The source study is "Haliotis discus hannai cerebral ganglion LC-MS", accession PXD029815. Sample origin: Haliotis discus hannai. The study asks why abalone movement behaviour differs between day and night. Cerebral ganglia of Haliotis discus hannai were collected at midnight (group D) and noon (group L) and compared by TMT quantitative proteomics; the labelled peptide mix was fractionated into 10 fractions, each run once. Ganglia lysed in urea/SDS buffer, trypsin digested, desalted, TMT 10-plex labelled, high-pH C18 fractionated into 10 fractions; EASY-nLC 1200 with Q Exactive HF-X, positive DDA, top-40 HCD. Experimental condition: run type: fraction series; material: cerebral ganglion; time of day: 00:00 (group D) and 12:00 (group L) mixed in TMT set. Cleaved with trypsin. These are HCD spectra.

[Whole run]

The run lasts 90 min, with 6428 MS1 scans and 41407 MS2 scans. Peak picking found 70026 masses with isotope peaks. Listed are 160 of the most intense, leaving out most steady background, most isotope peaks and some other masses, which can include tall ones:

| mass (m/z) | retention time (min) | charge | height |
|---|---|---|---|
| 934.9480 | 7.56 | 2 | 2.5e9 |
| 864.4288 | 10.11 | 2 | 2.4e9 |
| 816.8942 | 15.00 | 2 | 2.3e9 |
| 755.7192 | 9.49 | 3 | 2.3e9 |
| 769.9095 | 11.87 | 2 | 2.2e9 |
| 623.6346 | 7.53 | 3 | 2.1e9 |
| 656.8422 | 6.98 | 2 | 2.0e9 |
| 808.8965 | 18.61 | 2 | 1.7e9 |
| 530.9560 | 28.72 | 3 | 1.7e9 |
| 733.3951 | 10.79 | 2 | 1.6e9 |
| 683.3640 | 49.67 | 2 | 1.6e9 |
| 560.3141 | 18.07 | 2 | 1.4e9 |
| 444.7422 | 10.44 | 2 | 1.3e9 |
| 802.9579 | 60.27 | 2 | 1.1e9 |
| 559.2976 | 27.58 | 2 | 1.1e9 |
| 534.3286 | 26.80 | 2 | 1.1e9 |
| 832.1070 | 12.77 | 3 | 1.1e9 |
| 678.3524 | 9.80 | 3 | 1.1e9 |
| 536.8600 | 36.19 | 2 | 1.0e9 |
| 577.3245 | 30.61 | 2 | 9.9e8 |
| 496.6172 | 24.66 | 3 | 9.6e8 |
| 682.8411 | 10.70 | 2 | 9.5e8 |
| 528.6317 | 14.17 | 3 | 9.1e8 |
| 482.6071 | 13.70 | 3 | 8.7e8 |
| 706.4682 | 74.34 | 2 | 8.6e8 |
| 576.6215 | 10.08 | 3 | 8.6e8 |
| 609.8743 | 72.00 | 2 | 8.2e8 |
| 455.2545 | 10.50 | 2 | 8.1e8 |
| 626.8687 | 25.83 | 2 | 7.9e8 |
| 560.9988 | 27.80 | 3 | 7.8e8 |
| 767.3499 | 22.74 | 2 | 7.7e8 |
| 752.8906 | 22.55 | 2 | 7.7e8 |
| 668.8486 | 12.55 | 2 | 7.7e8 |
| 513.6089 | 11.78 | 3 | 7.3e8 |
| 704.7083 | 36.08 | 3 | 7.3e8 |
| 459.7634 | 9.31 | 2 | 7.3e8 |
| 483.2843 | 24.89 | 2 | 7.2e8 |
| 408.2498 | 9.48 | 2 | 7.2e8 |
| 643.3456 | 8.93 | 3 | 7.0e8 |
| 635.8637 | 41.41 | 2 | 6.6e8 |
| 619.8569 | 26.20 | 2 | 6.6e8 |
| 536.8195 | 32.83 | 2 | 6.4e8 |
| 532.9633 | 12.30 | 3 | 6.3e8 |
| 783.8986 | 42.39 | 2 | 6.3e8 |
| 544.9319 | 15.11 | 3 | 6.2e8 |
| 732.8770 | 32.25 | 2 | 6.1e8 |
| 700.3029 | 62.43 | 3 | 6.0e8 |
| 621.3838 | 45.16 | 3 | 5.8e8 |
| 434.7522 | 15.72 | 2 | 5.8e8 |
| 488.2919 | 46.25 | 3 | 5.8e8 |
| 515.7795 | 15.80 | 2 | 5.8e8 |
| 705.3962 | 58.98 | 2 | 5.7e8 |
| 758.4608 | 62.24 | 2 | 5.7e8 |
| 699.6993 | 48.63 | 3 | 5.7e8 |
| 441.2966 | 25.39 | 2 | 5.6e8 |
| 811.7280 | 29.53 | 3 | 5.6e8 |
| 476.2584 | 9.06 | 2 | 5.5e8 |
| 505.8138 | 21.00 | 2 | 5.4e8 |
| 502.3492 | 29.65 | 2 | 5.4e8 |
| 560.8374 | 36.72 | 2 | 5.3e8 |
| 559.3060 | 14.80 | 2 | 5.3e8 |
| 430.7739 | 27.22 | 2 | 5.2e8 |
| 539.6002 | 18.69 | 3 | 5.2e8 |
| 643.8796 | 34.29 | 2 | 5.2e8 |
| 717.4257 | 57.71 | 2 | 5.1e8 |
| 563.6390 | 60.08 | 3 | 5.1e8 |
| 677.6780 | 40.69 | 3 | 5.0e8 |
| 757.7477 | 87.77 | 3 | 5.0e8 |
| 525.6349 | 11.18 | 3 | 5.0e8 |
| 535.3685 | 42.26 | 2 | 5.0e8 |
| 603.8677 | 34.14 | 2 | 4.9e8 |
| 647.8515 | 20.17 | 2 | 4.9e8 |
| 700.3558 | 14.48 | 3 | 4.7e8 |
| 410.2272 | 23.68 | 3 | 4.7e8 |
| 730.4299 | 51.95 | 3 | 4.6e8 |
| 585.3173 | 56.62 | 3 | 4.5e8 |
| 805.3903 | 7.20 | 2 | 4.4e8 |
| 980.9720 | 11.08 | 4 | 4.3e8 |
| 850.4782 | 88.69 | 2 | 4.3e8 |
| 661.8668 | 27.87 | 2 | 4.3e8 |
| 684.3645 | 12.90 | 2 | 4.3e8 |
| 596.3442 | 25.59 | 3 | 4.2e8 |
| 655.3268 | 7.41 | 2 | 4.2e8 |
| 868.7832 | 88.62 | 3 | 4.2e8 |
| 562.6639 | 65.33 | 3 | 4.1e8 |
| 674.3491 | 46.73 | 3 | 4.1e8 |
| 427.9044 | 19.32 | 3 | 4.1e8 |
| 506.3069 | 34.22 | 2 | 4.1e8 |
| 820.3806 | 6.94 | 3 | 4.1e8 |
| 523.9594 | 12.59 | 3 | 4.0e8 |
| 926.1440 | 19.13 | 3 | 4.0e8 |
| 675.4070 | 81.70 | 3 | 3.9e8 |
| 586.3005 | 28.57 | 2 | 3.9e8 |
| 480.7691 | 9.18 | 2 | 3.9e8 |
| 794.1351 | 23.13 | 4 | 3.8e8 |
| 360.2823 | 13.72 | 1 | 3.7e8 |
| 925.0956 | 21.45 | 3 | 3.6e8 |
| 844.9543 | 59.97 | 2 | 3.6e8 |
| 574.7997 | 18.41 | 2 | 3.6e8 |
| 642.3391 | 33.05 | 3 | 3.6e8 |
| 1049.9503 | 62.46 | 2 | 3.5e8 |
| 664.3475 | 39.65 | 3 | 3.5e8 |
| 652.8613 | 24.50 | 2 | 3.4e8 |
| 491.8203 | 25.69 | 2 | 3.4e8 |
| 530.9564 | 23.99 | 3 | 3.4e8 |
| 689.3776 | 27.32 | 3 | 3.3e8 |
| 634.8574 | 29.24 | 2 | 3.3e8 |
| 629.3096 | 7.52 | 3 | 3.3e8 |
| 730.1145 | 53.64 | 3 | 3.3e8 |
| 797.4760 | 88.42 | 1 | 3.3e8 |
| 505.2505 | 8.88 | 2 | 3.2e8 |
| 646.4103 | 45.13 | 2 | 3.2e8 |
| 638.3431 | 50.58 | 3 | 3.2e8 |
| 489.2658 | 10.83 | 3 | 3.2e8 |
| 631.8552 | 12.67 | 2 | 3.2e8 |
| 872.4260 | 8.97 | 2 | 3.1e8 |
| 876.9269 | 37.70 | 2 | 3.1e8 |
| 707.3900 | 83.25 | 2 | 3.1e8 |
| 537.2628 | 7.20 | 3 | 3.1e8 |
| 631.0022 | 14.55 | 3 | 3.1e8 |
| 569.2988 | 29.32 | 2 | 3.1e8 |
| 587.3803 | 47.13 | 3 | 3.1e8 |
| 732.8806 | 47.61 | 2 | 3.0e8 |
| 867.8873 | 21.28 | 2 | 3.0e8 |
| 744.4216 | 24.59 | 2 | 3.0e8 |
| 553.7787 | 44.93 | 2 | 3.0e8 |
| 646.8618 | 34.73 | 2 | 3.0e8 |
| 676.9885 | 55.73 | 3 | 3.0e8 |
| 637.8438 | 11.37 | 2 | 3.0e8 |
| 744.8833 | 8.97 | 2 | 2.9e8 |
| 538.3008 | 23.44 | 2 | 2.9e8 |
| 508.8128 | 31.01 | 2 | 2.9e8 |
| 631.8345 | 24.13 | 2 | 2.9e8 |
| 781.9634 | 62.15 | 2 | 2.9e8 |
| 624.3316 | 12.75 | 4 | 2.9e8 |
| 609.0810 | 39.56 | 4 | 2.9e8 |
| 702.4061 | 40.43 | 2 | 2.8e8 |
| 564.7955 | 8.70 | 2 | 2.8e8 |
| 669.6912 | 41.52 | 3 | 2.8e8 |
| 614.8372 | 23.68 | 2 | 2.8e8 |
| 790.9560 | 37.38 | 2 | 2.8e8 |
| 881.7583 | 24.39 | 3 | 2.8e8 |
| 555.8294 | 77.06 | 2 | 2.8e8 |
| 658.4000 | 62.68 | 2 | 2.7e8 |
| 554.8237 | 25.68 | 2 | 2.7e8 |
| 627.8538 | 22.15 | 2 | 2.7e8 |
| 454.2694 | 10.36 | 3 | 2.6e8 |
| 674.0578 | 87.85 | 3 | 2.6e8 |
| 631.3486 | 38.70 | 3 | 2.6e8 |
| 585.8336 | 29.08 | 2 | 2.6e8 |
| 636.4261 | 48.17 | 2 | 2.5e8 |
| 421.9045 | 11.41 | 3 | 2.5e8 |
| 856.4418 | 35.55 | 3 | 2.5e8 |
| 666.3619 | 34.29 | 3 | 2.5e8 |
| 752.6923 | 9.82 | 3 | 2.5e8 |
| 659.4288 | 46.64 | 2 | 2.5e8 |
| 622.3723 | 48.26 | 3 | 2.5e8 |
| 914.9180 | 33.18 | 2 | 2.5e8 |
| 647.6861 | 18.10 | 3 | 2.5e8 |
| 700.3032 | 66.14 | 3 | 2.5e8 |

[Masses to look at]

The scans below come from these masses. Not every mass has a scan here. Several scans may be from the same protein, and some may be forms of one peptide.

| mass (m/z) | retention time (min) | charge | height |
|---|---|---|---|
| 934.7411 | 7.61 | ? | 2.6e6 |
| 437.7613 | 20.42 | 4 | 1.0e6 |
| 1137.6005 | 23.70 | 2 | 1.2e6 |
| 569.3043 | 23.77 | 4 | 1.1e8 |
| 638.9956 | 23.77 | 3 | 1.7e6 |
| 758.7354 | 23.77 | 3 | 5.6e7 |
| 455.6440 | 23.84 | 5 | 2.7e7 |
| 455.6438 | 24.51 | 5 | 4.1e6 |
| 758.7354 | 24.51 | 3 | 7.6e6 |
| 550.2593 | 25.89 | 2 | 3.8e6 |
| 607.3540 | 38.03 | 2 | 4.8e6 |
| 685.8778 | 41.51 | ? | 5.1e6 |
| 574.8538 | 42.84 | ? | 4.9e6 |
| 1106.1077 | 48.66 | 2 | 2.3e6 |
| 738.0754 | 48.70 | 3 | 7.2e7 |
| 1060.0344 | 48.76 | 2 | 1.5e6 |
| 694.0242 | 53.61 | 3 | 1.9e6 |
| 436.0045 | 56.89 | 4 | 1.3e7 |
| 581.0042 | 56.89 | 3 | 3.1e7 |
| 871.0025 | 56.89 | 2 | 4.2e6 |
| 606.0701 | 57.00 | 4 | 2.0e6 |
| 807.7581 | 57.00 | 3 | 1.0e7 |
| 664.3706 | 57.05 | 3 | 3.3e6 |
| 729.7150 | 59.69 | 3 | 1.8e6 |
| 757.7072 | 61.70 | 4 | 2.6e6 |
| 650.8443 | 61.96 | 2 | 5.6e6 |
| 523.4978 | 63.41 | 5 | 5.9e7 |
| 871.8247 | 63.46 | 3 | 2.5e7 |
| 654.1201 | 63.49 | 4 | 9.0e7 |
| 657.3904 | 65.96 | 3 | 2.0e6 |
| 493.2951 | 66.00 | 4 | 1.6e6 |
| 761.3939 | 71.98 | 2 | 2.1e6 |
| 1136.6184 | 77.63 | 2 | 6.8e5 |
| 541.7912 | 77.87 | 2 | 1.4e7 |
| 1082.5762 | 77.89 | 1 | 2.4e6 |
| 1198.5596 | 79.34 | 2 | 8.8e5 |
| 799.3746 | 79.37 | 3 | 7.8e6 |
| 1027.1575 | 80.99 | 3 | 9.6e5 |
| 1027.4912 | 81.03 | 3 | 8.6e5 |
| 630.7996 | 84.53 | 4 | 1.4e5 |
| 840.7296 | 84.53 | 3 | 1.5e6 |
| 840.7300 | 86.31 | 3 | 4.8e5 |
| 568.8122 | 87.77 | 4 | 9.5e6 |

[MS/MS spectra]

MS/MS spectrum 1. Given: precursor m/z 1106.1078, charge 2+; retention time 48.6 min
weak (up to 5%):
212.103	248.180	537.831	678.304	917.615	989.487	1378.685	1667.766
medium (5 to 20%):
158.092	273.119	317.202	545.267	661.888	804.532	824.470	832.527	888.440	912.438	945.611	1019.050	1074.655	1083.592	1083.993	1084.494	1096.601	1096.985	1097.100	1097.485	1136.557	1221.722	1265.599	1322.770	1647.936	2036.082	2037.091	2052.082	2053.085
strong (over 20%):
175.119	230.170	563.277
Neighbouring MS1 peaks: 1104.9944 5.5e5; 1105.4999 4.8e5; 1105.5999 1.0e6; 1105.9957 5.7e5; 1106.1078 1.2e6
Ranking:
- [TMT6plex]-SGTK[TMT6plex]IEFTPIDSSVDR as its M+1 isotope: 0.99
Protein: Hemocyanin type 1 (A0A7R6RYX0, Haliotis discus)
Marked peaks: y1-NH3 (158.09); y1 (175.12); intact tag (230.17); y2-NH3 (273.12); b1 (317.20); y5-H2O (545.27); y5 (563.28); b8++ (661.89); y6 (678.30); a4 (804.53); b11++ (824.47); b4 (832.53); y8 (888.44); a5 (917.62); b5 (945.61); y9 (989.49); b6 (1074.66); precursor-H2O++ (1096.60); precursor-NH3++ (1097.10); y10 (1136.56); b7 (1221.72); y11 (1265.60); b8 (1322.77); y12 (1378.69); b11 (1647.94); b15 (2036.08); b15 isotope (2037.09)

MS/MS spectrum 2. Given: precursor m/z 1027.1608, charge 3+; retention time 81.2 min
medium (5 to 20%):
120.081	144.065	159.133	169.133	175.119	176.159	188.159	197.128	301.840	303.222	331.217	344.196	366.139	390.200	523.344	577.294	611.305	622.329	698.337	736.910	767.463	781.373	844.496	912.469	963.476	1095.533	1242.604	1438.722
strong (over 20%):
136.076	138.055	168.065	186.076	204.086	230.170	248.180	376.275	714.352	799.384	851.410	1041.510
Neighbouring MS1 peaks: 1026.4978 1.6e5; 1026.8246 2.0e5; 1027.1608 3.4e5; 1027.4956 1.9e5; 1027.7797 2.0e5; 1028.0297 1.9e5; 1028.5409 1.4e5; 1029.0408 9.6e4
Ranking:
- [TMT6plex]-YSMSTLEYSAYDPVFMIHHSSLDR as its M+1 isotope: 0.99
Protein: Hemocyanin type 1 (A0A7R6RYX0, Haliotis discus)
Marked peaks: imm(F) (120.08); imm(Y) (136.08); y1 (175.12); intact tag (230.17); internal PVF (344.20); y5 (577.29); b3 (611.31); b4 (698.34); y6 (714.35); b5-H2O (781.37); b5 (799.38); y7 (851.41); b6 (912.47); b7 (1041.51); y9 (1095.53); y10 (1242.60); y12 (1438.72)

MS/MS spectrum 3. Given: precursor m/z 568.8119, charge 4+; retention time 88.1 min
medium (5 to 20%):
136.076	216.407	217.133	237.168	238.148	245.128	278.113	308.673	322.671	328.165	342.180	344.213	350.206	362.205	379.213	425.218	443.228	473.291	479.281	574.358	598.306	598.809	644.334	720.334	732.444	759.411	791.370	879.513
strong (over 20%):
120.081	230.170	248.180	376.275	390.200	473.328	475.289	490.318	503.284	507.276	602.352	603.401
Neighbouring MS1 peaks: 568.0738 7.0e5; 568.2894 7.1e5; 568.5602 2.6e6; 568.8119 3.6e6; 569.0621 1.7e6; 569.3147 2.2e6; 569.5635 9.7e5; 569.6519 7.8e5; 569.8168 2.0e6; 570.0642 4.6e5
Ranking:
- [TMT6plex]-C[Carbamidomethyl]IVPPFTYNAFELNK[TMT6plex] as its M+1 isotope: 0.98
Protein: Hemocyanin type 1 (A0A7R6RYX0, Haliotis discus)
Marked peaks: imm(F) (120.08); imm(Y) (136.08); internal PF-CO (217.13); intact tag (230.17); internal PF (245.13); internal YN (278.11); internal PPF (342.18); a1 (362.21); y1 (376.28); b1 (390.20); internal PPFT (443.23); y2-NH3 (473.29); a2 (475.29); y2 (490.32); b2 (503.28); a3 (574.36); b3 (602.35); y3 (603.40); internal PPFTYN (720.33); y4 (732.44); y5 (879.51)

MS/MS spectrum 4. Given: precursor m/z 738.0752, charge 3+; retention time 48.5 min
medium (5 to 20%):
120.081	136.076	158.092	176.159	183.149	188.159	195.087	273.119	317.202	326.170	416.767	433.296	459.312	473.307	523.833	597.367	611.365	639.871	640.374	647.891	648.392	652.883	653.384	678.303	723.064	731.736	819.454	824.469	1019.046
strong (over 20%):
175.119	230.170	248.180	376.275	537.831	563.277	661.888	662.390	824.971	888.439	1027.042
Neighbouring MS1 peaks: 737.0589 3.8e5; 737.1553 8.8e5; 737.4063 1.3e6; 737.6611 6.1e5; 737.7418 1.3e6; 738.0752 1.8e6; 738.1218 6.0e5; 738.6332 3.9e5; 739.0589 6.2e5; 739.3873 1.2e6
Ranking:
- [TMT6plex]-SGTK[TMT6plex]IEFTPIDSSVDR as its M+2 isotope: 0.99
Protein: Hemocyanin type 1 (A0A7R6RYX0, Haliotis discus)
Marked peaks: imm(F) (120.08); y1-NH3 (158.09); y1 (175.12); intact tag (230.17); y2-NH3 (273.12); b1 (317.20); internal PID (326.17); b4++ (416.77); internal TK[TMT6plex] (459.31); b5++ (473.31); b6++ (537.83); y5 (563.28); b7++ (611.37); b8-H2O++ (652.88); b8-H2O++ isotope (653.38); b8++ (661.89); b8++ isotope (662.39); y6 (678.30); precursor-NH3+++ (731.74); b11++ (824.47); b11++ isotope (824.97); y8 (888.44)

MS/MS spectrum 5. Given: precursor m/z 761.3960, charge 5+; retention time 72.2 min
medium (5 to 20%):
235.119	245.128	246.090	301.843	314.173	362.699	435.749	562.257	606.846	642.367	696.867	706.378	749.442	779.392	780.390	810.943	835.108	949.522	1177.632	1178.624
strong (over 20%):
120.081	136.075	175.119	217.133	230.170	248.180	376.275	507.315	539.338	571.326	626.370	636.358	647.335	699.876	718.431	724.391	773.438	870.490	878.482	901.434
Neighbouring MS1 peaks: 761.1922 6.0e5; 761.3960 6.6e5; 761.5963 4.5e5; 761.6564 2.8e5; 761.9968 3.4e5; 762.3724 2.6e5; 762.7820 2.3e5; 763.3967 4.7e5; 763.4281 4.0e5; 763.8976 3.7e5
Ranking:
- [TMT6plex]-MK[TMT6plex]PYYAADC[Carbamidomethyl]AGDLMK[TMT6plex]FPM[Oxidation]HPFSYK[TMT6plex] as its M+2 isotope: 0.55
- [TMT6plex]-MK[TMT6plex]PYYAADC[Carbamidomethyl]AGDLMK[TMT6plex]FP[Oxidation]MHPFSYK[TMT6plex] as its M+2 isotope: 0.15
- [TMT6plex]-MK[TMT6plex]PYYAADC[Carbamidomethyl]AGDLM[Oxidation]K[TMT6plex]FPMHPFSYK[TMT6plex] as its M+2 isotope: 0.10
- [TMT6plex]-MK[TMT6plex]PYYAADC[Carbamidomethyl]AGDLMK[TMT6plex]FPMH[Oxidation]PFSYK[TMT6plex] as its M+2 isotope: 0.05
The site of the modification is ambiguous.
Protein: Hemocyanin type 1 (A0A7R6RYX0, Haliotis discus)
Marked peaks for the first candidate: imm(F) (120.08); imm(Y) (136.08); internal FP-CO (217.13); intact tag (230.17); internal HP (235.12); internal FP (245.13); y1 (376.28); y5++ (435.75); y2 (539.34); b5++ (571.33); b6++ (606.85); y3 (626.37); b7++ (642.37); b8++ (699.88); y4 (773.44); y5 (870.49); y10++ (878.48); b12++ (901.43)

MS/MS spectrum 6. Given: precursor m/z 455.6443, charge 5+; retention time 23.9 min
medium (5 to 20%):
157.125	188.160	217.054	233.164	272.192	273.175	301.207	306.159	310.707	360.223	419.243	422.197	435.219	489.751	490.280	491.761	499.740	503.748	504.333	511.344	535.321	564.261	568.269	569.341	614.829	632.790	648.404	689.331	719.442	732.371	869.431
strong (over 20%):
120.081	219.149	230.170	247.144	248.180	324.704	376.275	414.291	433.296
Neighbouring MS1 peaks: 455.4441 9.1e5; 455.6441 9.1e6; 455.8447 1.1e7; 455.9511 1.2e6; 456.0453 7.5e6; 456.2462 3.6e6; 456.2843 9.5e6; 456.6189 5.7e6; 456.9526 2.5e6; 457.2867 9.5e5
Ranking:
- [TMT6plex]-VFIHGTGATDHEEFAGK[TMT6plex]: 0.90
Protein: Hemocyanin type 1 (A0A7R6RYX0, Haliotis discus)
Marked peaks: imm(F) (120.08); intact tag (230.17); y1 (376.28); y2 (433.30); y3 (504.33); b10++ (614.83)

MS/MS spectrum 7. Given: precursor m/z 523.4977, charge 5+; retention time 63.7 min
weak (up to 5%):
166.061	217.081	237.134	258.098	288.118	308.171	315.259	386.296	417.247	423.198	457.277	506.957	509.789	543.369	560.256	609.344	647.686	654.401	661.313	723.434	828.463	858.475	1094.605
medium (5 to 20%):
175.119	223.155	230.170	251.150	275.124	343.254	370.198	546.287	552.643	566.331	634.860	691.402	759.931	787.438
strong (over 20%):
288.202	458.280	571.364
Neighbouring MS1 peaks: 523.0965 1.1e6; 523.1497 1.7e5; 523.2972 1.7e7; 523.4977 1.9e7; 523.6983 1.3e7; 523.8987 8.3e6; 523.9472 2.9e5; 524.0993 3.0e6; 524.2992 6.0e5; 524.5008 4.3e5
Ranking:
- [TMT6plex]-LDITDAVHHLHLK[TMT6plex]DEEIR as its M+1 isotope: 0.99
Protein: Hemocyanin type 1 (A0A7R6RYX0, Haliotis discus)
Marked peaks: y1 (175.12); internal TD (217.08); internal HL-CO (223.16); intact tag (230.17); internal VH (237.13); internal HL (251.15); internal HH (275.12); internal TDA (288.12); y2 (288.20); internal AVH (308.17); a1 (315.26); b1 (343.25); y3 (417.25); internal DAVH (423.20); b2 (458.28); y10+++ (506.96); y6++ (509.79); a3 (543.37); y4 (546.29); y11+++ (552.64); y7++ (566.33); b3 (571.36); y13+++ (609.34); y8++ (634.86); y14+++ (647.69); b4-H2O (654.40); y5 (661.31); y9++ (691.40); internal HLK[TMT6plex]D (723.43); y10++ (759.93); b5 (787.44); y11++ (828.46); b6 (858.48); b8 (1094.61)

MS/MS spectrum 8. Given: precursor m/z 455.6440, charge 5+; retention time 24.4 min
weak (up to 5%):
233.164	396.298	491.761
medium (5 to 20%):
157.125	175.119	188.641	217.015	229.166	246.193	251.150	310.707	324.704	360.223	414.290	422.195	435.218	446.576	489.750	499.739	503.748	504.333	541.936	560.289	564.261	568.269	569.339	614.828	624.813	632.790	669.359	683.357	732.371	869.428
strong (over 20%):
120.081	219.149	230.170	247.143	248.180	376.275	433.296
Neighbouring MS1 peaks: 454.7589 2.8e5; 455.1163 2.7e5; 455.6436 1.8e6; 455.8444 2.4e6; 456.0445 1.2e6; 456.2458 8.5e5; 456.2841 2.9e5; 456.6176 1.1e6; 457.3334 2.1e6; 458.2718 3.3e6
The same precursor as scan 6. Recurring here: that scan's b10++, y1, y2 and y3.
Ranking:
- [TMT6plex]-VFIHGTGATDHEEFAGK[TMT6plex]: 0.90
Protein: Hemocyanin type 1 (A0A7R6RYX0, Haliotis discus)
Marked peaks: imm(F) (120.08); y1++ (188.64); intact tag (230.17); internal IH (251.15); y1 (376.28); y2 (433.30); y3 (504.33); b13+++ (541.94); b10++ (614.83); b11++ (683.36)

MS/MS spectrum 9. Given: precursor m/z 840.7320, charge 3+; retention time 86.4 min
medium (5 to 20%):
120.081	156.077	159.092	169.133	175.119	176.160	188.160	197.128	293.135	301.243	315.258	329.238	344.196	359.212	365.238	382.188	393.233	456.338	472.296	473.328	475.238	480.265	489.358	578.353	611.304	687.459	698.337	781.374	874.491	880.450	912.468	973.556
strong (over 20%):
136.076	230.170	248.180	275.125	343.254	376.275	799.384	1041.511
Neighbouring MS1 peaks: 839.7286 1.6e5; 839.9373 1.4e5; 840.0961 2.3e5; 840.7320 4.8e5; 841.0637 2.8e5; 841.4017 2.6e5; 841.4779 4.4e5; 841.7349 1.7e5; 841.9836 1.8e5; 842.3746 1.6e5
Ranking:
- [TMT6plex]-YSMSTLEYSAYDPVFMIHH: 0.99
Protein: Hemocyanin type 1 (A0A7R6RYX0, Haliotis discus)
Marked peaks: imm(F) (120.08); imm(Y) (136.08); y1 (156.08); intact tag (230.17); y2-H2O (275.13); y2 (293.14); internal PVF (344.20); a1 (365.24); internal MIH (382.19); b1 (393.23); internal PVFM (475.24); b2 (480.27); b3 (611.30); b4 (698.34); b5-H2O (781.37); b5 (799.38); y7 (880.45); b6 (912.47); b7 (1041.51)

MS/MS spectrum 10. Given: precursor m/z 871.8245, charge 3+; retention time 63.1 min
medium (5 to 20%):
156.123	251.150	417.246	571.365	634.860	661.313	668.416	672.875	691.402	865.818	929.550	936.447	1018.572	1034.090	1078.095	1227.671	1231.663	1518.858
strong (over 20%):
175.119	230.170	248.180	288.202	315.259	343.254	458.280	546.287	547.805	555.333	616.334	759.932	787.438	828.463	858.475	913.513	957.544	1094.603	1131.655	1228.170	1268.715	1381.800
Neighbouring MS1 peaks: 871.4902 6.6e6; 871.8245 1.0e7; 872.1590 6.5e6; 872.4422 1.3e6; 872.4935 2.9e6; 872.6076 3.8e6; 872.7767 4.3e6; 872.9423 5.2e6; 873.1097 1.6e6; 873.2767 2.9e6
Ranking:
- [TMT6plex]-LDITDAVHHLHLK[TMT6plex]DEEIR as its M+1 isotope: 0.99
Protein: Hemocyanin type 1 (A0A7R6RYX0, Haliotis discus)
Marked peaks: y1 (175.12); intact tag (230.17); internal HL (251.15); y2 (288.20); a1 (315.26); b1 (343.25); y3 (417.25); b2 (458.28); y4 (546.29); b8++ (547.81); b3 (571.37); b9++ (616.33); y8++ (634.86); y5 (661.31); b10++ (672.88); y9++ (691.40); y10++ (759.93); b5 (787.44); y11++ (828.46); b6 (858.48); precursor-NH3+++ (865.82); y13++ (913.51); a7 (929.55); b7 (957.54); y6 (1018.57); b14++ (1034.09); y16++ (1078.10); b8 (1094.60); y7 (1131.66); b9 (1231.66); y8 (1268.72); y9 (1381.80); y10 (1518.86)

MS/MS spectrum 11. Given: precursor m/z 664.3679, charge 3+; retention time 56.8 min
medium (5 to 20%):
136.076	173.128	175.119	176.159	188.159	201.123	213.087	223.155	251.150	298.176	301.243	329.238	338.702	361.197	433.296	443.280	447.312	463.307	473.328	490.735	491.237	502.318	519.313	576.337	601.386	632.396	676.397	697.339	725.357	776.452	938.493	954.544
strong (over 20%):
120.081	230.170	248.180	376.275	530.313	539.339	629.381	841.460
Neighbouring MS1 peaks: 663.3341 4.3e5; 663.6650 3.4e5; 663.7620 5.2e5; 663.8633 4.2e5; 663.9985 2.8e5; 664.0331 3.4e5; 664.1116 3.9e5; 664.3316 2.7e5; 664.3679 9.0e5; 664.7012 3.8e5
Ranking:
- [TMT6plex]-VNSVPN[Deamidated]IVFDHYK[TMT6plex]: 0.90
Protein: Hemocyanin type 1 (A0A7R6RYX0, Haliotis discus)
Marked peaks: imm(F) (120.08); imm(Y) (136.08); internal PN[Deamidated] (213.09); intact tag (230.17); a1 (301.24); b1 (329.24); y3++ (338.70); y1 (376.28); b2 (443.28); a3 (502.32); b3 (530.31); y2 (539.34); a4 (601.39); b4 (629.38); y3 (676.40); b6 (841.46); y5 (938.49); b7 (954.54)

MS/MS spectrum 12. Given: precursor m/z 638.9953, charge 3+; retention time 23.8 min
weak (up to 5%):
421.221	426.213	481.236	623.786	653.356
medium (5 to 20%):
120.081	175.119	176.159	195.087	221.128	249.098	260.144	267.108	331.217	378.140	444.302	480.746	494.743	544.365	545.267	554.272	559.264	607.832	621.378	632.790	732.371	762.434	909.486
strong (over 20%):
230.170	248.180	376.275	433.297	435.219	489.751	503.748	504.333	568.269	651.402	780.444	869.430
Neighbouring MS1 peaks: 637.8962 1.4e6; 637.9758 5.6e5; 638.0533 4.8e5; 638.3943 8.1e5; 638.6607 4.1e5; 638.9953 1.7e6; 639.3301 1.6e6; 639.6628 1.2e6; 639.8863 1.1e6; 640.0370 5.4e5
Compared with scan 8, the neutral mass is about 359.22 Da lighter. Recurring here: that scan's y1, y2 and y3. Shifted by that mass, divided by the ion's charge: scan 8's b10++ to 435.22 (b7++ here), b11++ to 503.75 (b8++ here).
Ranking:
- [TMT6plex]-HGTGATDHEEFAGK[TMT6plex]: 0.99
Protein: Hemocyanin type 1 (A0A7R6RYX0, Haliotis discus)
Marked peaks: imm(F) (120.08); intact tag (230.17); internal HE-H2O (249.10); internal HE (267.11); y1 (376.28); b7-H2O++ (426.21); y2 (433.30); b7++ (435.22); b8-H2O++ (494.74); b8++ (503.75); y3 (504.33); b9-H2O++ (559.26); b9++ (568.27); b10-H2O++ (623.79); b10++ (632.79); y4 (651.40); b5 (653.36); y5-H2O (762.43); y5 (780.44); b7 (869.43); y6 (909.49)

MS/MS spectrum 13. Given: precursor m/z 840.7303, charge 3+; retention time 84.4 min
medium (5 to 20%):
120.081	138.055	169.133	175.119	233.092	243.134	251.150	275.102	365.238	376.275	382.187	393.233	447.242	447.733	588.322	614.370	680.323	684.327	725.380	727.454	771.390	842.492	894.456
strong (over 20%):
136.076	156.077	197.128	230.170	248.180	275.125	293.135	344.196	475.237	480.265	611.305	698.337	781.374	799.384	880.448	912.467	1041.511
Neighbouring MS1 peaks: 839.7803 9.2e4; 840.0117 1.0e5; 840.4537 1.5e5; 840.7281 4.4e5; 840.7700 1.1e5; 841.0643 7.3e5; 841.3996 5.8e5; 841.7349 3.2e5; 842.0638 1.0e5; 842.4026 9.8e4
Same precursor as scan 9, but 2 min earlier. The peaks in common include that scan's b3, b4, b5, b6, b7, y1, y2 and y7.
Ranking:
- [TMT6plex]-YSMSTLEYSAYDPVFMIHH: 0.99
Protein: Hemocyanin type 1 (A0A7R6RYX0, Haliotis discus)
Marked peaks: imm(F) (120.08); imm(Y) (136.08); y1 (156.08); internal PV-CO (169.13); internal PV (197.13); intact tag (230.17); internal LE (243.13); internal IH (251.15); y2-H2O (275.13); y2 (293.14); internal PVF (344.20); a1 (365.24); internal MIH (382.19); b1 (393.23); internal PVFM (475.24); b2 (480.27); internal PVFMI (588.32); b3 (611.31); b4-H2O (680.32); y5 (684.33); b4 (698.34); internal PVFMIH (725.38); a5 (771.39); b5-H2O (781.37); b5 (799.38); y7 (880.45); b6-H2O (894.46); b6 (912.47); b7 (1041.51)

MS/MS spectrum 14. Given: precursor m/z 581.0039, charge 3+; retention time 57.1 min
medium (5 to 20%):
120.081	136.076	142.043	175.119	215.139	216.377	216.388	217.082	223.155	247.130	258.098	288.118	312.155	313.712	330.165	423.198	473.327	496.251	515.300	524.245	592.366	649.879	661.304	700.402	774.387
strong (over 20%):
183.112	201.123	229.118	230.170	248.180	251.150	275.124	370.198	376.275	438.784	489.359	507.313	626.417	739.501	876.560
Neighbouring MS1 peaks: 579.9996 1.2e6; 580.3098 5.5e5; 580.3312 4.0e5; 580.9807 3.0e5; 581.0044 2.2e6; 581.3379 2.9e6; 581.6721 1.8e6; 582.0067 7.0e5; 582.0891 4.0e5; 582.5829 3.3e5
Ranking:
- LDITDAVHHLHLK[TMT6plex]: 0.99
Protein: Hemocyanin type 1 (A0A7R6RYX0, Haliotis discus)
Marked peaks: a2 (201.12); internal IT (215.14); internal TD (217.08); internal HL-CO (223.16); b2 (229.12); intact tag (230.17); internal HH-CO (247.13); internal HL (251.15); internal HH (275.12); internal TDA (288.12); internal DIT-H2O (312.16); y3++ (313.71); internal DIT (330.17); y1 (376.28); internal DAVH (423.20); y5++ (438.78); y2 (489.36); y6++ (507.31); y8++ (592.37); y3 (626.42); y9++ (649.88); y10++ (700.40); y4 (739.50); y5 (876.56)

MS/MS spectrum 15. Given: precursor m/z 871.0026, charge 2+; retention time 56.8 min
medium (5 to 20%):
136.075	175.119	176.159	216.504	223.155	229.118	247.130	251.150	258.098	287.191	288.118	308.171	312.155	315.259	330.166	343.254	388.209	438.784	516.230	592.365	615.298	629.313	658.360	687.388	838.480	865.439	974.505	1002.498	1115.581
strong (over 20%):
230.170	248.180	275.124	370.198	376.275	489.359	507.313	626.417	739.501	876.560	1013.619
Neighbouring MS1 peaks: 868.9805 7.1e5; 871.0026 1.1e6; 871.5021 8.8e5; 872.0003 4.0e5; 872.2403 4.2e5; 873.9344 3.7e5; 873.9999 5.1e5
The same neutral mass as scan 14, at another charge and at about the same time. Recurring here: scan 14's b2, y1, y2, y3, y4, y5, y6++ and y8++.
Ranking:
- LDITDAVHHLHLK[TMT6plex]: 0.95
Protein: Hemocyanin type 1 (A0A7R6RYX0, Haliotis discus)
Marked peaks: internal HL-CO (223.16); b2 (229.12); intact tag (230.17); internal HH-CO (247.13); internal HL (251.15); internal HH (275.12); internal TDA (288.12); internal AVH (308.17); internal DIT-H2O (312.16); internal DIT (330.17); y1 (376.28); internal HHL (388.21); y2 (489.36); y6++ (507.31); y8++ (592.37); y3 (626.42); b6 (629.31); y4 (739.50); b8 (865.44); y5 (876.56); a9 (974.51); b9 (1002.50); y6 (1013.62); b10 (1115.58)

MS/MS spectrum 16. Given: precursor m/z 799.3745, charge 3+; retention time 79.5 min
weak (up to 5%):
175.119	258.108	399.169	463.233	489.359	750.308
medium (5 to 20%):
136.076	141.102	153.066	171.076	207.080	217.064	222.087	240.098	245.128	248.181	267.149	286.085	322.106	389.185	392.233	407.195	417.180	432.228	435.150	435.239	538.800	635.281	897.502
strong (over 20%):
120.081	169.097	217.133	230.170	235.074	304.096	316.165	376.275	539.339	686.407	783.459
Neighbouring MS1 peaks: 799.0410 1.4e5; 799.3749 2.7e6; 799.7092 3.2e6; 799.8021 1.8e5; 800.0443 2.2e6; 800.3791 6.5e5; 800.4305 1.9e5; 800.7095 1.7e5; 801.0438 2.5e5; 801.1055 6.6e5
Ranking:
- M[Oxidation]SSIPAFFGDDSNNNPFYK[TMT6plex]: 0.90
Protein: Hemocyanin type 1 (A0A7R6RYX0, Haliotis discus)
Marked peaks: imm(F) (120.08); imm(Y) (136.08); internal PA-CO (141.10); internal PA (169.10); b2-CH4SO (171.08); a2 (207.08); b2-H2O (217.06); internal PF-CO (217.13); intact tag (230.17); b2 (235.07); internal PF (245.13); b3-CH4SO (258.11); b3-H2O (304.10); internal PAF (316.17); b3 (322.11); y1 (376.28); y4++ (392.23); b4-H2O (417.18); internal FGDD (435.15); internal PAFF (463.23); y2 (539.34); internal PAFFGD (635.28); y3 (686.41); y4 (783.46); y5 (897.50)

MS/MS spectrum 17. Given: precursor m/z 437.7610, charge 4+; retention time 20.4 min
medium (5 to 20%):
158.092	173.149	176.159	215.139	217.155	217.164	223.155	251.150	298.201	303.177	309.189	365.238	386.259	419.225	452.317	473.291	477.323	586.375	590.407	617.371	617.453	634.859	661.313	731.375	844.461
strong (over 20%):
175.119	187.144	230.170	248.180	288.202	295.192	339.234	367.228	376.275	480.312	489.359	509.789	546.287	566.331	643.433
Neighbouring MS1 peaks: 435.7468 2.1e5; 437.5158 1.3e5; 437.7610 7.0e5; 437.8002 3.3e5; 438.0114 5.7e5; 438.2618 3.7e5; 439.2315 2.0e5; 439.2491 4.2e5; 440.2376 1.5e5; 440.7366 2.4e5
Ranking:
- [TMT6plex]-HLHLK[TMT6plex]DEEIR: 0.99
Protein: Hemocyanin type 1 (A0A7R6RYX0, Haliotis discus)
Marked peaks: y1-NH3 (158.09); y1 (175.12); internal LH-CO (223.16); intact tag (230.17); internal LH (251.15); y2 (288.20); b3++ (309.19); a1 (339.23); b1 (367.23); a2 (452.32); internal K[TMT6plex]D (473.29); b2 (480.31); y6++ (509.79); y4 (546.29); y7++ (566.33); internal LK[TMT6plex]D (586.38); b3 (617.37); y8++ (634.86); y5 (661.31); internal K[TMT6plex]DEE (731.38)

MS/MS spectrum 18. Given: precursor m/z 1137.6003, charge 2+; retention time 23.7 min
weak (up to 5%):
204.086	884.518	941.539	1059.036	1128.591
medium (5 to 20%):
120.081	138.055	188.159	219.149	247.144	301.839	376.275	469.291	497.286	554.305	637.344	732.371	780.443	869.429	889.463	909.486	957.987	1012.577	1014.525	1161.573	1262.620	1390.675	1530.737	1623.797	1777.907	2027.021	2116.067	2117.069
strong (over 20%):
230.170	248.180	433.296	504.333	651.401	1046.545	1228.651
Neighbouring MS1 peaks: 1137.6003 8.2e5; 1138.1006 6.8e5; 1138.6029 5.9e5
The same neutral mass as scan 6, in a different charge state and at about the same time. Shared peaks include that scan's y1, y2 and y3.
Ranking:
- [TMT6plex]-VFIHGTGATDHEEFAGK[TMT6plex]: 0.99
Protein: Hemocyanin type 1 (A0A7R6RYX0, Haliotis discus)
Marked peaks: imm(F) (120.08); intact tag (230.17); y1 (376.28); y2 (433.30); y3 (504.33); y4 (651.40); y5 (780.44); b6 (884.52); y6 (909.49); b7 (941.54); b8 (1012.58); y7 (1046.55); precursor-H2O++ (1128.59); y8 (1161.57); b10 (1228.65); y9 (1262.62); y11 (1390.68); y13-H2O (1530.74); b13 (1623.80)

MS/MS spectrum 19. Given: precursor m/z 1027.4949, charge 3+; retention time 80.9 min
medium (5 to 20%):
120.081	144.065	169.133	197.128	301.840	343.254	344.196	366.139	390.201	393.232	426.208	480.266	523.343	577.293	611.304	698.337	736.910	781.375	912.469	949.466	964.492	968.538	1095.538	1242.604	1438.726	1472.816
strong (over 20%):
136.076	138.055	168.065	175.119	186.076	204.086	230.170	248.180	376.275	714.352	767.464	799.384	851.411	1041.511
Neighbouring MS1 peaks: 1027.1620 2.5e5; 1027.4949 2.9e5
Ranking:
- [TMT6plex]-YSMSTLEYSAYDPVFMIHHSSLDR as its M+2 isotope: 0.99
Protein: Hemocyanin type 1 (A0A7R6RYX0, Haliotis discus)
Marked peaks: imm(F) (120.08); imm(Y) (136.08); y1 (175.12); intact tag (230.17); internal PVF (344.20); b1 (393.23); y7++ (426.21); b2 (480.27); y5 (577.29); b3 (611.30); b4 (698.34); y6 (714.35); b5-H2O (781.38); b5 (799.38); y7 (851.41); b6 (912.47); y8 (964.49); b7 (1041.51); y9 (1095.54); y10 (1242.60); y12 (1438.73)

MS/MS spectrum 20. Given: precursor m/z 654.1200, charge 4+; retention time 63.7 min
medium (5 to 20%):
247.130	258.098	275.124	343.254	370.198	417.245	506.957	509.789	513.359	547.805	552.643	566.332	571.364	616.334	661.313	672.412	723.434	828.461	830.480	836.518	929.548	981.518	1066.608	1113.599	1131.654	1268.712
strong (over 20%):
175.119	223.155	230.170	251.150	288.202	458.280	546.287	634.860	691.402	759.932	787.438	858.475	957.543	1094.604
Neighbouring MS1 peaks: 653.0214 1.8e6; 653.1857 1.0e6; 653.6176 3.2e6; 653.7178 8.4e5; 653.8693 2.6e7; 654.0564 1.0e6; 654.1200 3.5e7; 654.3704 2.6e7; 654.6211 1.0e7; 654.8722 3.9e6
Ranking:
- [TMT6plex]-LDITDAVHHLHLK[TMT6plex]DEEIR as its M+1 isotope: 0.99
Protein: Hemocyanin type 1 (A0A7R6RYX0, Haliotis discus)
Marked peaks: y1 (175.12); internal HL-CO (223.16); intact tag (230.17); internal HH-CO (247.13); internal HL (251.15); internal HH (275.12); y2 (288.20); b1 (343.25); y3 (417.25); b2 (458.28); y10+++ (506.96); y6++ (509.79); y4 (546.29); b8++ (547.81); y11+++ (552.64); y7++ (566.33); b3 (571.36); b9++ (616.33); y8++ (634.86); y5 (661.31); b4 (672.41); y9++ (691.40); internal HLK[TMT6plex]D (723.43); y10++ (759.93); b5 (787.44); y11++ (828.46); a6 (830.48); b6 (858.48); a7 (929.55); b7 (957.54); a8 (1066.61); b8 (1094.60); y7 (1131.65); y8 (1268.71)

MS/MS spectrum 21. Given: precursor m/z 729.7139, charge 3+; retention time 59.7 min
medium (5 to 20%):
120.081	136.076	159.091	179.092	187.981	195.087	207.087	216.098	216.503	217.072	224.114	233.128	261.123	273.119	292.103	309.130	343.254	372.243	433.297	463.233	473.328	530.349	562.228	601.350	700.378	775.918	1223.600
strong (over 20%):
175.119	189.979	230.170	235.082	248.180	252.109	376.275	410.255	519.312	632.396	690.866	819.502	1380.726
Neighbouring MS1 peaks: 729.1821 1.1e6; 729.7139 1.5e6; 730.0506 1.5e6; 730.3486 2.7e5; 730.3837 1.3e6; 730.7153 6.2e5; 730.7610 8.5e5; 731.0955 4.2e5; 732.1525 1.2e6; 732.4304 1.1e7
Ranking:
- NHGSQIGIPYWDWTK[TMT6plex]R: 0.90
Protein: Hemocyanin type 1 (A0A7R6RYX0, Haliotis discus)
Marked peaks: imm(Y) (136.08); imm(W) (159.09); y1 (175.12); internal HG (195.09); internal SQ (216.10); a2 (224.11); intact tag (230.17); internal PY-CO (233.13); b2-NH3 (235.08); b2 (252.11); internal PY (261.12); internal GSQ (273.12); b3-NH3 (292.10); b3 (309.13); y4++ (410.26); internal PYWD (562.23); y8++ (690.87); y10++ (775.92); y4 (819.50); y8 (1380.73)

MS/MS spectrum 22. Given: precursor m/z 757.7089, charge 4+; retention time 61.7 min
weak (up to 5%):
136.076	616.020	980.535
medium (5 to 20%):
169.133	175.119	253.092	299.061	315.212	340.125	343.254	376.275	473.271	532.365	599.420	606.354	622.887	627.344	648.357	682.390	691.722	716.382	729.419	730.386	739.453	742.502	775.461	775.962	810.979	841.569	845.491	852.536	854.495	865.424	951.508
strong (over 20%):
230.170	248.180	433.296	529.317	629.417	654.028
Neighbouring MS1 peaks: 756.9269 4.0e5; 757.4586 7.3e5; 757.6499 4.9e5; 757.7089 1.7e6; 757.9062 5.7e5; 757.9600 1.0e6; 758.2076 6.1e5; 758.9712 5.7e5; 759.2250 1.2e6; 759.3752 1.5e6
Ranking:
- [TMT6plex]-LADPLIVHRPAHASHDILVIPVGK[TMT6plex] as its M+1 isotope: 0.99
Protein: Hemocyanin type 1 (A0A7R6RYX0, Haliotis discus)
Marked peaks: intact tag (230.17); internal HD (253.09); y4++ (315.21); internal SHD (340.13); b1 (343.25); y1 (376.28); y2 (433.30); b3 (529.32); y3 (532.37); b9++ (622.89); y4 (629.42); b16+++ (654.03); b17+++ (691.72); b18+++ (729.42); b5 (739.45); y5 (742.50); b12++ (775.46); b12++ isotope (775.96); b13++ (810.98); y6 (841.57); b14-H2O++ (845.49); b6 (852.54); b14++ (854.50); b16++ (980.54)

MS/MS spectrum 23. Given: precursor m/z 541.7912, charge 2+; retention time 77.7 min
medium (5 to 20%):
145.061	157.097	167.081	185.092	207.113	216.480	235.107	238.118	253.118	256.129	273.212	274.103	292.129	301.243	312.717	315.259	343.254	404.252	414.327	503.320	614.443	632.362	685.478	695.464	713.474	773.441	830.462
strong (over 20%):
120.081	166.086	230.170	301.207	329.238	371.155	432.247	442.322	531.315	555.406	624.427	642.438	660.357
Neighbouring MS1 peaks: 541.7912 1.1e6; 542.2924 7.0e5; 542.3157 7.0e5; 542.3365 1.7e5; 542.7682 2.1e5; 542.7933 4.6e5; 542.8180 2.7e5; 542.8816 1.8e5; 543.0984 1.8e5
Ranking:
- [TMT6plex]-AMVELGSF: 0.99
Protein: Hemocyanin type 1 (A0A7R6RYX0, Haliotis discus)
Marked peaks: imm(F) (120.08); internal GS (145.06); y1 (166.09); intact tag (230.17); y2-H2O (235.11); y2 (253.12); a1 (273.21); y3-H2O (292.13); b1 (301.21); a2 (404.25); b2 (432.25); a3 (503.32); b3 (531.32); a4 (632.36); b4 (660.36); b5 (773.44); b6 (830.46)

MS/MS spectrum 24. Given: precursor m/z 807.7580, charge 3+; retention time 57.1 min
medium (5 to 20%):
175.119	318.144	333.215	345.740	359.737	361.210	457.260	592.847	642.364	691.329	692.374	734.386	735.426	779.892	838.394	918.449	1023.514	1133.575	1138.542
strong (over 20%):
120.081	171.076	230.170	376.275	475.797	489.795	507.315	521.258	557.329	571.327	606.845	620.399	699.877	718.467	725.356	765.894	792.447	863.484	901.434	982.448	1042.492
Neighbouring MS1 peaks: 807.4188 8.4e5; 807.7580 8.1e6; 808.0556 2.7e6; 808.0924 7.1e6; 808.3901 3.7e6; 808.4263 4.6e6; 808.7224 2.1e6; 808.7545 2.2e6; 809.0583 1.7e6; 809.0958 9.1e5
Ranking:
- [TMT6plex]-MK[TMT6plex]PYYAADC[Carbamidomethyl]AGDLMK[TMT6plex]: 0.99
Protein: Hemocyanin type 1 (A0A7R6RYX0, Haliotis discus)
Marked peaks: intact tag (230.17); a1 (333.22); b2++ (359.74); b1 (361.21); y1 (376.28); b4++ (489.80); y2 (507.32); b5++ (571.33); b6++ (606.85); y3 (620.40); b7++ (642.36); b8++ (699.88); b2 (718.47); y4 (735.43); b9++ (779.89); y5 (792.45); y6 (863.48); b12++ (901.43); y7 (1023.51); y8 (1138.54)

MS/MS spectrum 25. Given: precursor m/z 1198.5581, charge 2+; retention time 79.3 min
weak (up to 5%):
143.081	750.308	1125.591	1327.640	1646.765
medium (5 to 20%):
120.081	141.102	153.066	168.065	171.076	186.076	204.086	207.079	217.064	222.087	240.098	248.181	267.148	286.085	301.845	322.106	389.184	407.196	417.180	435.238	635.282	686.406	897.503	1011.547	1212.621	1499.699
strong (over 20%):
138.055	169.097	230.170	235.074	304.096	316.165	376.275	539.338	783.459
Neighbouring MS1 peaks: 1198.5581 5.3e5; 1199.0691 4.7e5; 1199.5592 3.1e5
Same neutral mass as scan 16, in a different charge state and at about the same time. Shared peaks include scan 16's b2, b3, y1, y2, y3, y4 and y5.
Ranking:
- M[Oxidation]SSIPAFFGDDSNNNPFYK[TMT6plex]: 0.99
Protein: Hemocyanin type 1 (A0A7R6RYX0, Haliotis discus)
Marked peaks: imm(F) (120.08); internal PA-CO (141.10); internal PA (169.10); b2-CH4SO (171.08); a2 (207.08); b2-H2O (217.06); intact tag (230.17); b2 (235.07); b3-H2O (304.10); internal PAF (316.17); b3 (322.11); y1 (376.28); b4-H2O (417.18); y2 (539.34); internal PAFFGD (635.28); y3 (686.41); y4 (783.46); y5 (897.50); y6 (1011.55); y7 (1125.59); y8 (1212.62); y9 (1327.64); y11 (1499.70); y12 (1646.77)

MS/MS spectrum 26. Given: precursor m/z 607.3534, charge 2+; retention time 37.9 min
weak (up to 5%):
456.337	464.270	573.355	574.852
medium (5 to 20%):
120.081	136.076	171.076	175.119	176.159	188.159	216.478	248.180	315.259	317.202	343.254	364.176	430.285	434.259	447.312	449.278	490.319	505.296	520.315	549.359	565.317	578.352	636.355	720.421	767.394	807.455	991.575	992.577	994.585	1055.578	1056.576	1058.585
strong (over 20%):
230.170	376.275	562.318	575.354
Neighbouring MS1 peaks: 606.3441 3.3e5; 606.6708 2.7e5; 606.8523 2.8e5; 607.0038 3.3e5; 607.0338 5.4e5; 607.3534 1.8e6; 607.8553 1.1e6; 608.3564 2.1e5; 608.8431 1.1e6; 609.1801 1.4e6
Ranking:
- [TMT6plex]-SFTAMAK[TMT6plex]: 0.99
Protein: Hemocyanin type 1 (A0A7R6RYX0, Haliotis discus)
Marked peaks: imm(F) (120.08); intact tag (230.17); b1 (317.20); y1 (376.28); y2-NH3 (430.29); y2 (447.31); b2 (464.27); b3 (565.32); y3 (578.35); b4 (636.36); b5 (767.39)

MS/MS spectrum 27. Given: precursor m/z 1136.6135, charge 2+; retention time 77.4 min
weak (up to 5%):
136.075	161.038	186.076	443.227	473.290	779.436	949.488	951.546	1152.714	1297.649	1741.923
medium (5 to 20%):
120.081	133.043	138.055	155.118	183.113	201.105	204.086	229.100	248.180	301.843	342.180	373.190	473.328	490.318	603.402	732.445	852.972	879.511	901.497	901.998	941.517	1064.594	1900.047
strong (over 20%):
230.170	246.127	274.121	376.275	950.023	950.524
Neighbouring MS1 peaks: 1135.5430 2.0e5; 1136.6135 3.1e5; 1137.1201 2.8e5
Ranking:
- [TMT6plex]-C[Carbamidomethyl]IVPPFTYNAFELNK[TMT6plex] as its M+1 isotope: 0.99
Protein: Hemocyanin type 1 (A0A7R6RYX0, Haliotis discus)
Marked peaks: imm(F) (120.08); imm(C(cam)) (133.04); imm(Y) (136.08); intact tag (230.17); y1 (376.28); y2-NH3 (473.29); y2 (490.32); y3 (603.40); y4 (732.45); y5 (879.51); y14++ (941.52); y7 (1064.59)

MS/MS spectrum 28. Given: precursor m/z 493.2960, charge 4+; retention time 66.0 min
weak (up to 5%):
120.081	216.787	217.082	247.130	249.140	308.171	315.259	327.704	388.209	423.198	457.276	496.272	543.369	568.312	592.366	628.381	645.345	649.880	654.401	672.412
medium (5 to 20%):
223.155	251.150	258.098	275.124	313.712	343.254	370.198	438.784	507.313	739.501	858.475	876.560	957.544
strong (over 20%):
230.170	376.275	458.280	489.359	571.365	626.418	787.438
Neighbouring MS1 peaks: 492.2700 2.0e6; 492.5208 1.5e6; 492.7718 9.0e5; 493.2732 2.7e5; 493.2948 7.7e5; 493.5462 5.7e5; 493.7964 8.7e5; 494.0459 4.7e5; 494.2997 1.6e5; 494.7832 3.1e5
Relative to scan 15, the neutral mass is about 229.16 Da heavier. Shared peaks include scan 15's y1, y2, y3, y4, y5, y6++ and y8++. Moved by the same mass: scan 15's b2 to 458.28, b6 to 858.48.
Ranking:
- [TMT6plex]-LDITDAVHHLHLK[TMT6plex]: 0.99
Protein: Hemocyanin type 1 (A0A7R6RYX0, Haliotis discus)
Marked peaks: internal TD (217.08); internal HL-CO (223.16); intact tag (230.17); internal HH-CO (247.13); internal HL (251.15); internal HH (275.12); internal AVH (308.17); y3++ (313.71); a1 (315.26); b1 (343.25); y1 (376.28); internal HHL (388.21); internal DAVH (423.20); y5++ (438.78); b2 (458.28); y2 (489.36); y6++ (507.31); a3 (543.37); b3 (571.37); y8++ (592.37); y3 (626.42); y9++ (649.88); b4-H2O (654.40); b4 (672.41); y4 (739.50); b5 (787.44); b6 (858.48); y5 (876.56); b7 (957.54)

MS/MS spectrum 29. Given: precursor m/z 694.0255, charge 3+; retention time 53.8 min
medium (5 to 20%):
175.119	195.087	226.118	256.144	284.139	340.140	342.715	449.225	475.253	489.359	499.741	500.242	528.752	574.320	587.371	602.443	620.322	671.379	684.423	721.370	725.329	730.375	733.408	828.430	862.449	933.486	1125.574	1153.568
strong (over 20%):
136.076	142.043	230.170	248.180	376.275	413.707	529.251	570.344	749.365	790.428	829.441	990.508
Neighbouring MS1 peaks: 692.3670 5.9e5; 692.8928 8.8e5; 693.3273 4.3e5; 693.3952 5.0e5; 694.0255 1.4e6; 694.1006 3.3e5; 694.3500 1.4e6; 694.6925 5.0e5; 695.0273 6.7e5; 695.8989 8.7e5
Ranking:
- [TMT6plex]-GGFEEIAGYHGYPN[Ammonia-loss]K[TMT6plex]: 0.70
Protein: Hemocyanin type 1 (A0A7R6RYX0, Haliotis discus), if the peptide is right
Marked peaks: imm(Y) (136.08); internal HG (195.09); intact tag (230.17); y1 (376.28); y3 (570.34); b4 (620.32); a5 (721.37); y4 (733.41); b5 (749.37); y5 (790.43); b6 (862.45); b7 (933.49); b8 (990.51); a9 (1125.57); b9 (1153.57)

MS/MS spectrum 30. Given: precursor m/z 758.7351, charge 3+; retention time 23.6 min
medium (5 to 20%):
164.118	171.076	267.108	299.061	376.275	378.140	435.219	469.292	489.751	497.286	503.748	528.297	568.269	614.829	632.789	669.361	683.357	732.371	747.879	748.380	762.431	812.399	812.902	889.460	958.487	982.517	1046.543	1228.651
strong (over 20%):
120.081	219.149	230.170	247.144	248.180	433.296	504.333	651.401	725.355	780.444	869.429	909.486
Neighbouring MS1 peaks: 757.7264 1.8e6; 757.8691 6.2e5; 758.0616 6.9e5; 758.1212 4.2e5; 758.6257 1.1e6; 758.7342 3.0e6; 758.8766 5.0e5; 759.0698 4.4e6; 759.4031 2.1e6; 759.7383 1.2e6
The same neutral mass as scan 8, in a different charge state. Shared peaks include scan 8's b10++, b11++, y1, y2 and y3.
Ranking:
- [TMT6plex]-VFIHGTGATDHEEFAGK[TMT6plex]: 0.90
Protein: Hemocyanin type 1 (A0A7R6RYX0, Haliotis discus)
Marked peaks: imm(F) (120.08); intact tag (230.17); internal HE (267.11); y1 (376.28); y2 (433.30); y3 (504.33); b10++ (614.83); y4 (651.40); b11++ (683.36); b12++ (747.88); b12++ isotope (748.38); y5-H2O (762.43); y5 (780.44); b13++ (812.40); b13++ isotope (812.90); y6 (909.49); y7 (1046.54); b10 (1228.65)

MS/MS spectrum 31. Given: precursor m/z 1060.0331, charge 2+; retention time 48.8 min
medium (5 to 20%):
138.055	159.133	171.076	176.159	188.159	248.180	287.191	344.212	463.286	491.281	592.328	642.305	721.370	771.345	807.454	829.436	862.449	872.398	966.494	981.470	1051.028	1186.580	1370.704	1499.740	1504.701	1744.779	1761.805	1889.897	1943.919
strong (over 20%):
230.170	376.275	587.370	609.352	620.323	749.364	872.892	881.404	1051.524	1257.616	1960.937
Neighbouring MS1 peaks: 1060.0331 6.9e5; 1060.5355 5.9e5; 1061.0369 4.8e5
Ranking: not identified

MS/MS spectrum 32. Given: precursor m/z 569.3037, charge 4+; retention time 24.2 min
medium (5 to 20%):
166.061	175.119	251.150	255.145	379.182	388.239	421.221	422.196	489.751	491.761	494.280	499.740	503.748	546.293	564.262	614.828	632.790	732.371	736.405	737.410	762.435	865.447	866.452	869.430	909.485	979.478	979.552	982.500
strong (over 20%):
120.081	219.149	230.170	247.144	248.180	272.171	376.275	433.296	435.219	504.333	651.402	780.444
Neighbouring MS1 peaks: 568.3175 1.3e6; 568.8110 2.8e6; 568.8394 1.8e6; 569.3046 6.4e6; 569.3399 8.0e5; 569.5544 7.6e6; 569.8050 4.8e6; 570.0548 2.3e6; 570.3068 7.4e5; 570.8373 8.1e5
Same neutral mass as scan 18, at another charge. Recurring here: scan 18's y1, y2, y3, y4, y5 and y6.
Ranking:
- [TMT6plex]-VFIHGTGATDHEEFAGK[TMT6plex]: 0.90
Protein: Hemocyanin type 1 (A0A7R6RYX0, Haliotis discus)
Marked peaks: imm(F) (120.08); intact tag (230.17); internal IH (251.15); y1 (376.28); y2 (433.30); y3 (504.33); b10++ (614.83); y4 (651.40); y5-H2O (762.44); y5 (780.44); y6 (909.49)

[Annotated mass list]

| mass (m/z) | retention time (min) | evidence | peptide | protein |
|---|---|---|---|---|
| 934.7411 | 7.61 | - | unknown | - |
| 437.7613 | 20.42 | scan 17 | [TMT6plex]-HLHLK[TMT6plex]DEEIR | Hemocyanin type 1 (A0A7R6RYX0) |
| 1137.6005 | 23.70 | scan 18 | [TMT6plex]-VFIHGTGATDHEEFAGK[TMT6plex] | Hemocyanin type 1 (A0A7R6RYX0) |
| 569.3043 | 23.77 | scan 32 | [TMT6plex]-VFIHGTGATDHEEFAGK[TMT6plex] | Hemocyanin type 1 (A0A7R6RYX0) |
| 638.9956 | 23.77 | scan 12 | [TMT6plex]-HGTGATDHEEFAGK[TMT6plex] | Hemocyanin type 1 (A0A7R6RYX0) |
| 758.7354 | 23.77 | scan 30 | [TMT6plex]-VFIHGTGATDHEEFAGK[TMT6plex] | Hemocyanin type 1 (A0A7R6RYX0) |
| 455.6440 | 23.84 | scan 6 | [TMT6plex]-VFIHGTGATDHEEFAGK[TMT6plex] | Hemocyanin type 1 (A0A7R6RYX0) |
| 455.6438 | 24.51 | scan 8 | [TMT6plex]-VFIHGTGATDHEEFAGK[TMT6plex] | Hemocyanin type 1 (A0A7R6RYX0) |
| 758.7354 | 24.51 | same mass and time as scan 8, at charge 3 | [TMT6plex]-VFIHGTGATDHEEFAGK[TMT6plex] | Hemocyanin type 1 (A0A7R6RYX0) |
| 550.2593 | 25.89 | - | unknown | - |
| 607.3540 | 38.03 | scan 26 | [TMT6plex]-SFTAMAK[TMT6plex] | Hemocyanin type 1 (A0A7R6RYX0) |
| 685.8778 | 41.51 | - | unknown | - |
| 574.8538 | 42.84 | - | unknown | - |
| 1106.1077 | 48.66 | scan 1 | [TMT6plex]-SGTK[TMT6plex]IEFTPIDSSVDR as its M+1 isotope | Hemocyanin type 1 (A0A7R6RYX0) |
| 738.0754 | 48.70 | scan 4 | [TMT6plex]-SGTK[TMT6plex]IEFTPIDSSVDR as its M+2 isotope | Hemocyanin type 1 (A0A7R6RYX0) |
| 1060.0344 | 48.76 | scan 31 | unknown | - |
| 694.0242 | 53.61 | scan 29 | [TMT6plex]-GGFEEIAGYHGYPN[Ammonia-loss]K[TMT6plex] (uncertain) | Hemocyanin type 1 (A0A7R6RYX0), if the peptide is right |
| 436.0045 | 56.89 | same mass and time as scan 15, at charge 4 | LDITDAVHHLHLK[TMT6plex] | Hemocyanin type 1 (A0A7R6RYX0) |
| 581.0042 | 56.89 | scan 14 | LDITDAVHHLHLK[TMT6plex] | Hemocyanin type 1 (A0A7R6RYX0) |
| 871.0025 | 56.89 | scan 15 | LDITDAVHHLHLK[TMT6plex] | Hemocyanin type 1 (A0A7R6RYX0) |
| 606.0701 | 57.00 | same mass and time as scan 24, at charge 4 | [TMT6plex]-MK[TMT6plex]PYYAADC[Carbamidomethyl]AGDLMK[TMT6plex] | Hemocyanin type 1 (A0A7R6RYX0) |
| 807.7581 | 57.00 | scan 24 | [TMT6plex]-MK[TMT6plex]PYYAADC[Carbamidomethyl]AGDLMK[TMT6plex] | Hemocyanin type 1 (A0A7R6RYX0) |
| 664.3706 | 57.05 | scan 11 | [TMT6plex]-VNSVPN[Deamidated]IVFDHYK[TMT6plex] | Hemocyanin type 1 (A0A7R6RYX0) |
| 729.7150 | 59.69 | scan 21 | NHGSQIGIPYWDWTK[TMT6plex]R | Hemocyanin type 1 (A0A7R6RYX0) |
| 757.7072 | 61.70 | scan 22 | [TMT6plex]-LADPLIVHRPAHASHDILVIPVGK[TMT6plex] as its M+1 isotope | Hemocyanin type 1 (A0A7R6RYX0) |
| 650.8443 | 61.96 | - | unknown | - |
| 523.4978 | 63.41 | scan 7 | [TMT6plex]-LDITDAVHHLHLK[TMT6plex]DEEIR as its M+1 isotope | Hemocyanin type 1 (A0A7R6RYX0) |
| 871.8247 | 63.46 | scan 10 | [TMT6plex]-LDITDAVHHLHLK[TMT6plex]DEEIR as its M+1 isotope | Hemocyanin type 1 (A0A7R6RYX0) |
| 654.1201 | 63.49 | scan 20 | [TMT6plex]-LDITDAVHHLHLK[TMT6plex]DEEIR as its M+1 isotope | Hemocyanin type 1 (A0A7R6RYX0) |
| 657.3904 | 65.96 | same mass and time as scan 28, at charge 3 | [TMT6plex]-LDITDAVHHLHLK[TMT6plex] | Hemocyanin type 1 (A0A7R6RYX0) |
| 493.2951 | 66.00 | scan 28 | [TMT6plex]-LDITDAVHHLHLK[TMT6plex] | Hemocyanin type 1 (A0A7R6RYX0) |
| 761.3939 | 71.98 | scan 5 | [TMT6plex]-MK[TMT6plex]PYYAADC[Carbamidomethyl]AGDLMK[TMT6plex]FPM[Oxidation]HPFSYK[TMT6plex] as its M+2 isotope (site uncertain) | Hemocyanin type 1 (A0A7R6RYX0) |
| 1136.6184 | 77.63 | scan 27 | [TMT6plex]-C[Carbamidomethyl]IVPPFTYNAFELNK[TMT6plex] as its M+1 isotope | Hemocyanin type 1 (A0A7R6RYX0) |
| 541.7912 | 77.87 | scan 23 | [TMT6plex]-AMVELGSF | Hemocyanin type 1 (A0A7R6RYX0) |
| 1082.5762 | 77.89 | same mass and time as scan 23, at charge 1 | [TMT6plex]-AMVELGSF | Hemocyanin type 1 (A0A7R6RYX0) |
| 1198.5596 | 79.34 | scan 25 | M[Oxidation]SSIPAFFGDDSNNNPFYK[TMT6plex] | Hemocyanin type 1 (A0A7R6RYX0) |
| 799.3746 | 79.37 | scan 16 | M[Oxidation]SSIPAFFGDDSNNNPFYK[TMT6plex] | Hemocyanin type 1 (A0A7R6RYX0) |
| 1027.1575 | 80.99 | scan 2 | [TMT6plex]-YSMSTLEYSAYDPVFMIHHSSLDR as its M+1 isotope | Hemocyanin type 1 (A0A7R6RYX0) |
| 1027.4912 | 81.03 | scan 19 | [TMT6plex]-YSMSTLEYSAYDPVFMIHHSSLDR as its M+2 isotope | Hemocyanin type 1 (A0A7R6RYX0) |
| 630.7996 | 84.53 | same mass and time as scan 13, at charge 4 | [TMT6plex]-YSMSTLEYSAYDPVFMIHH | Hemocyanin type 1 (A0A7R6RYX0) |
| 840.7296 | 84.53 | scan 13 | [TMT6plex]-YSMSTLEYSAYDPVFMIHH | Hemocyanin type 1 (A0A7R6RYX0) |
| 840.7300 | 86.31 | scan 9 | [TMT6plex]-YSMSTLEYSAYDPVFMIHH | Hemocyanin type 1 (A0A7R6RYX0) |
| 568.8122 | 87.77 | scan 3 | [TMT6plex]-C[Carbamidomethyl]IVPPFTYNAFELNK[TMT6plex] as its M+1 isotope | Hemocyanin type 1 (A0A7R6RYX0) |

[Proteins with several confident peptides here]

- Scans 1, 2, 3, 4, 5, 6, 7, 8, 9, 10, 11, 12, 13, 14, 15, 16, 17, 18, 19, 20, 21, 22, 23, 24, 25, 26, 27, 28, 30 and 32: 17 peptides of Hemocyanin type 1 (A0A7R6RYX0, Haliotis discus). These scans cover residues 3010-3044, 3111-3134, 3147-3170, 3180-3192, 3240-3256, 3276-3293, 3310-3333 and 3345-3388 of its 3420 residues. Scan 29 may belong here too.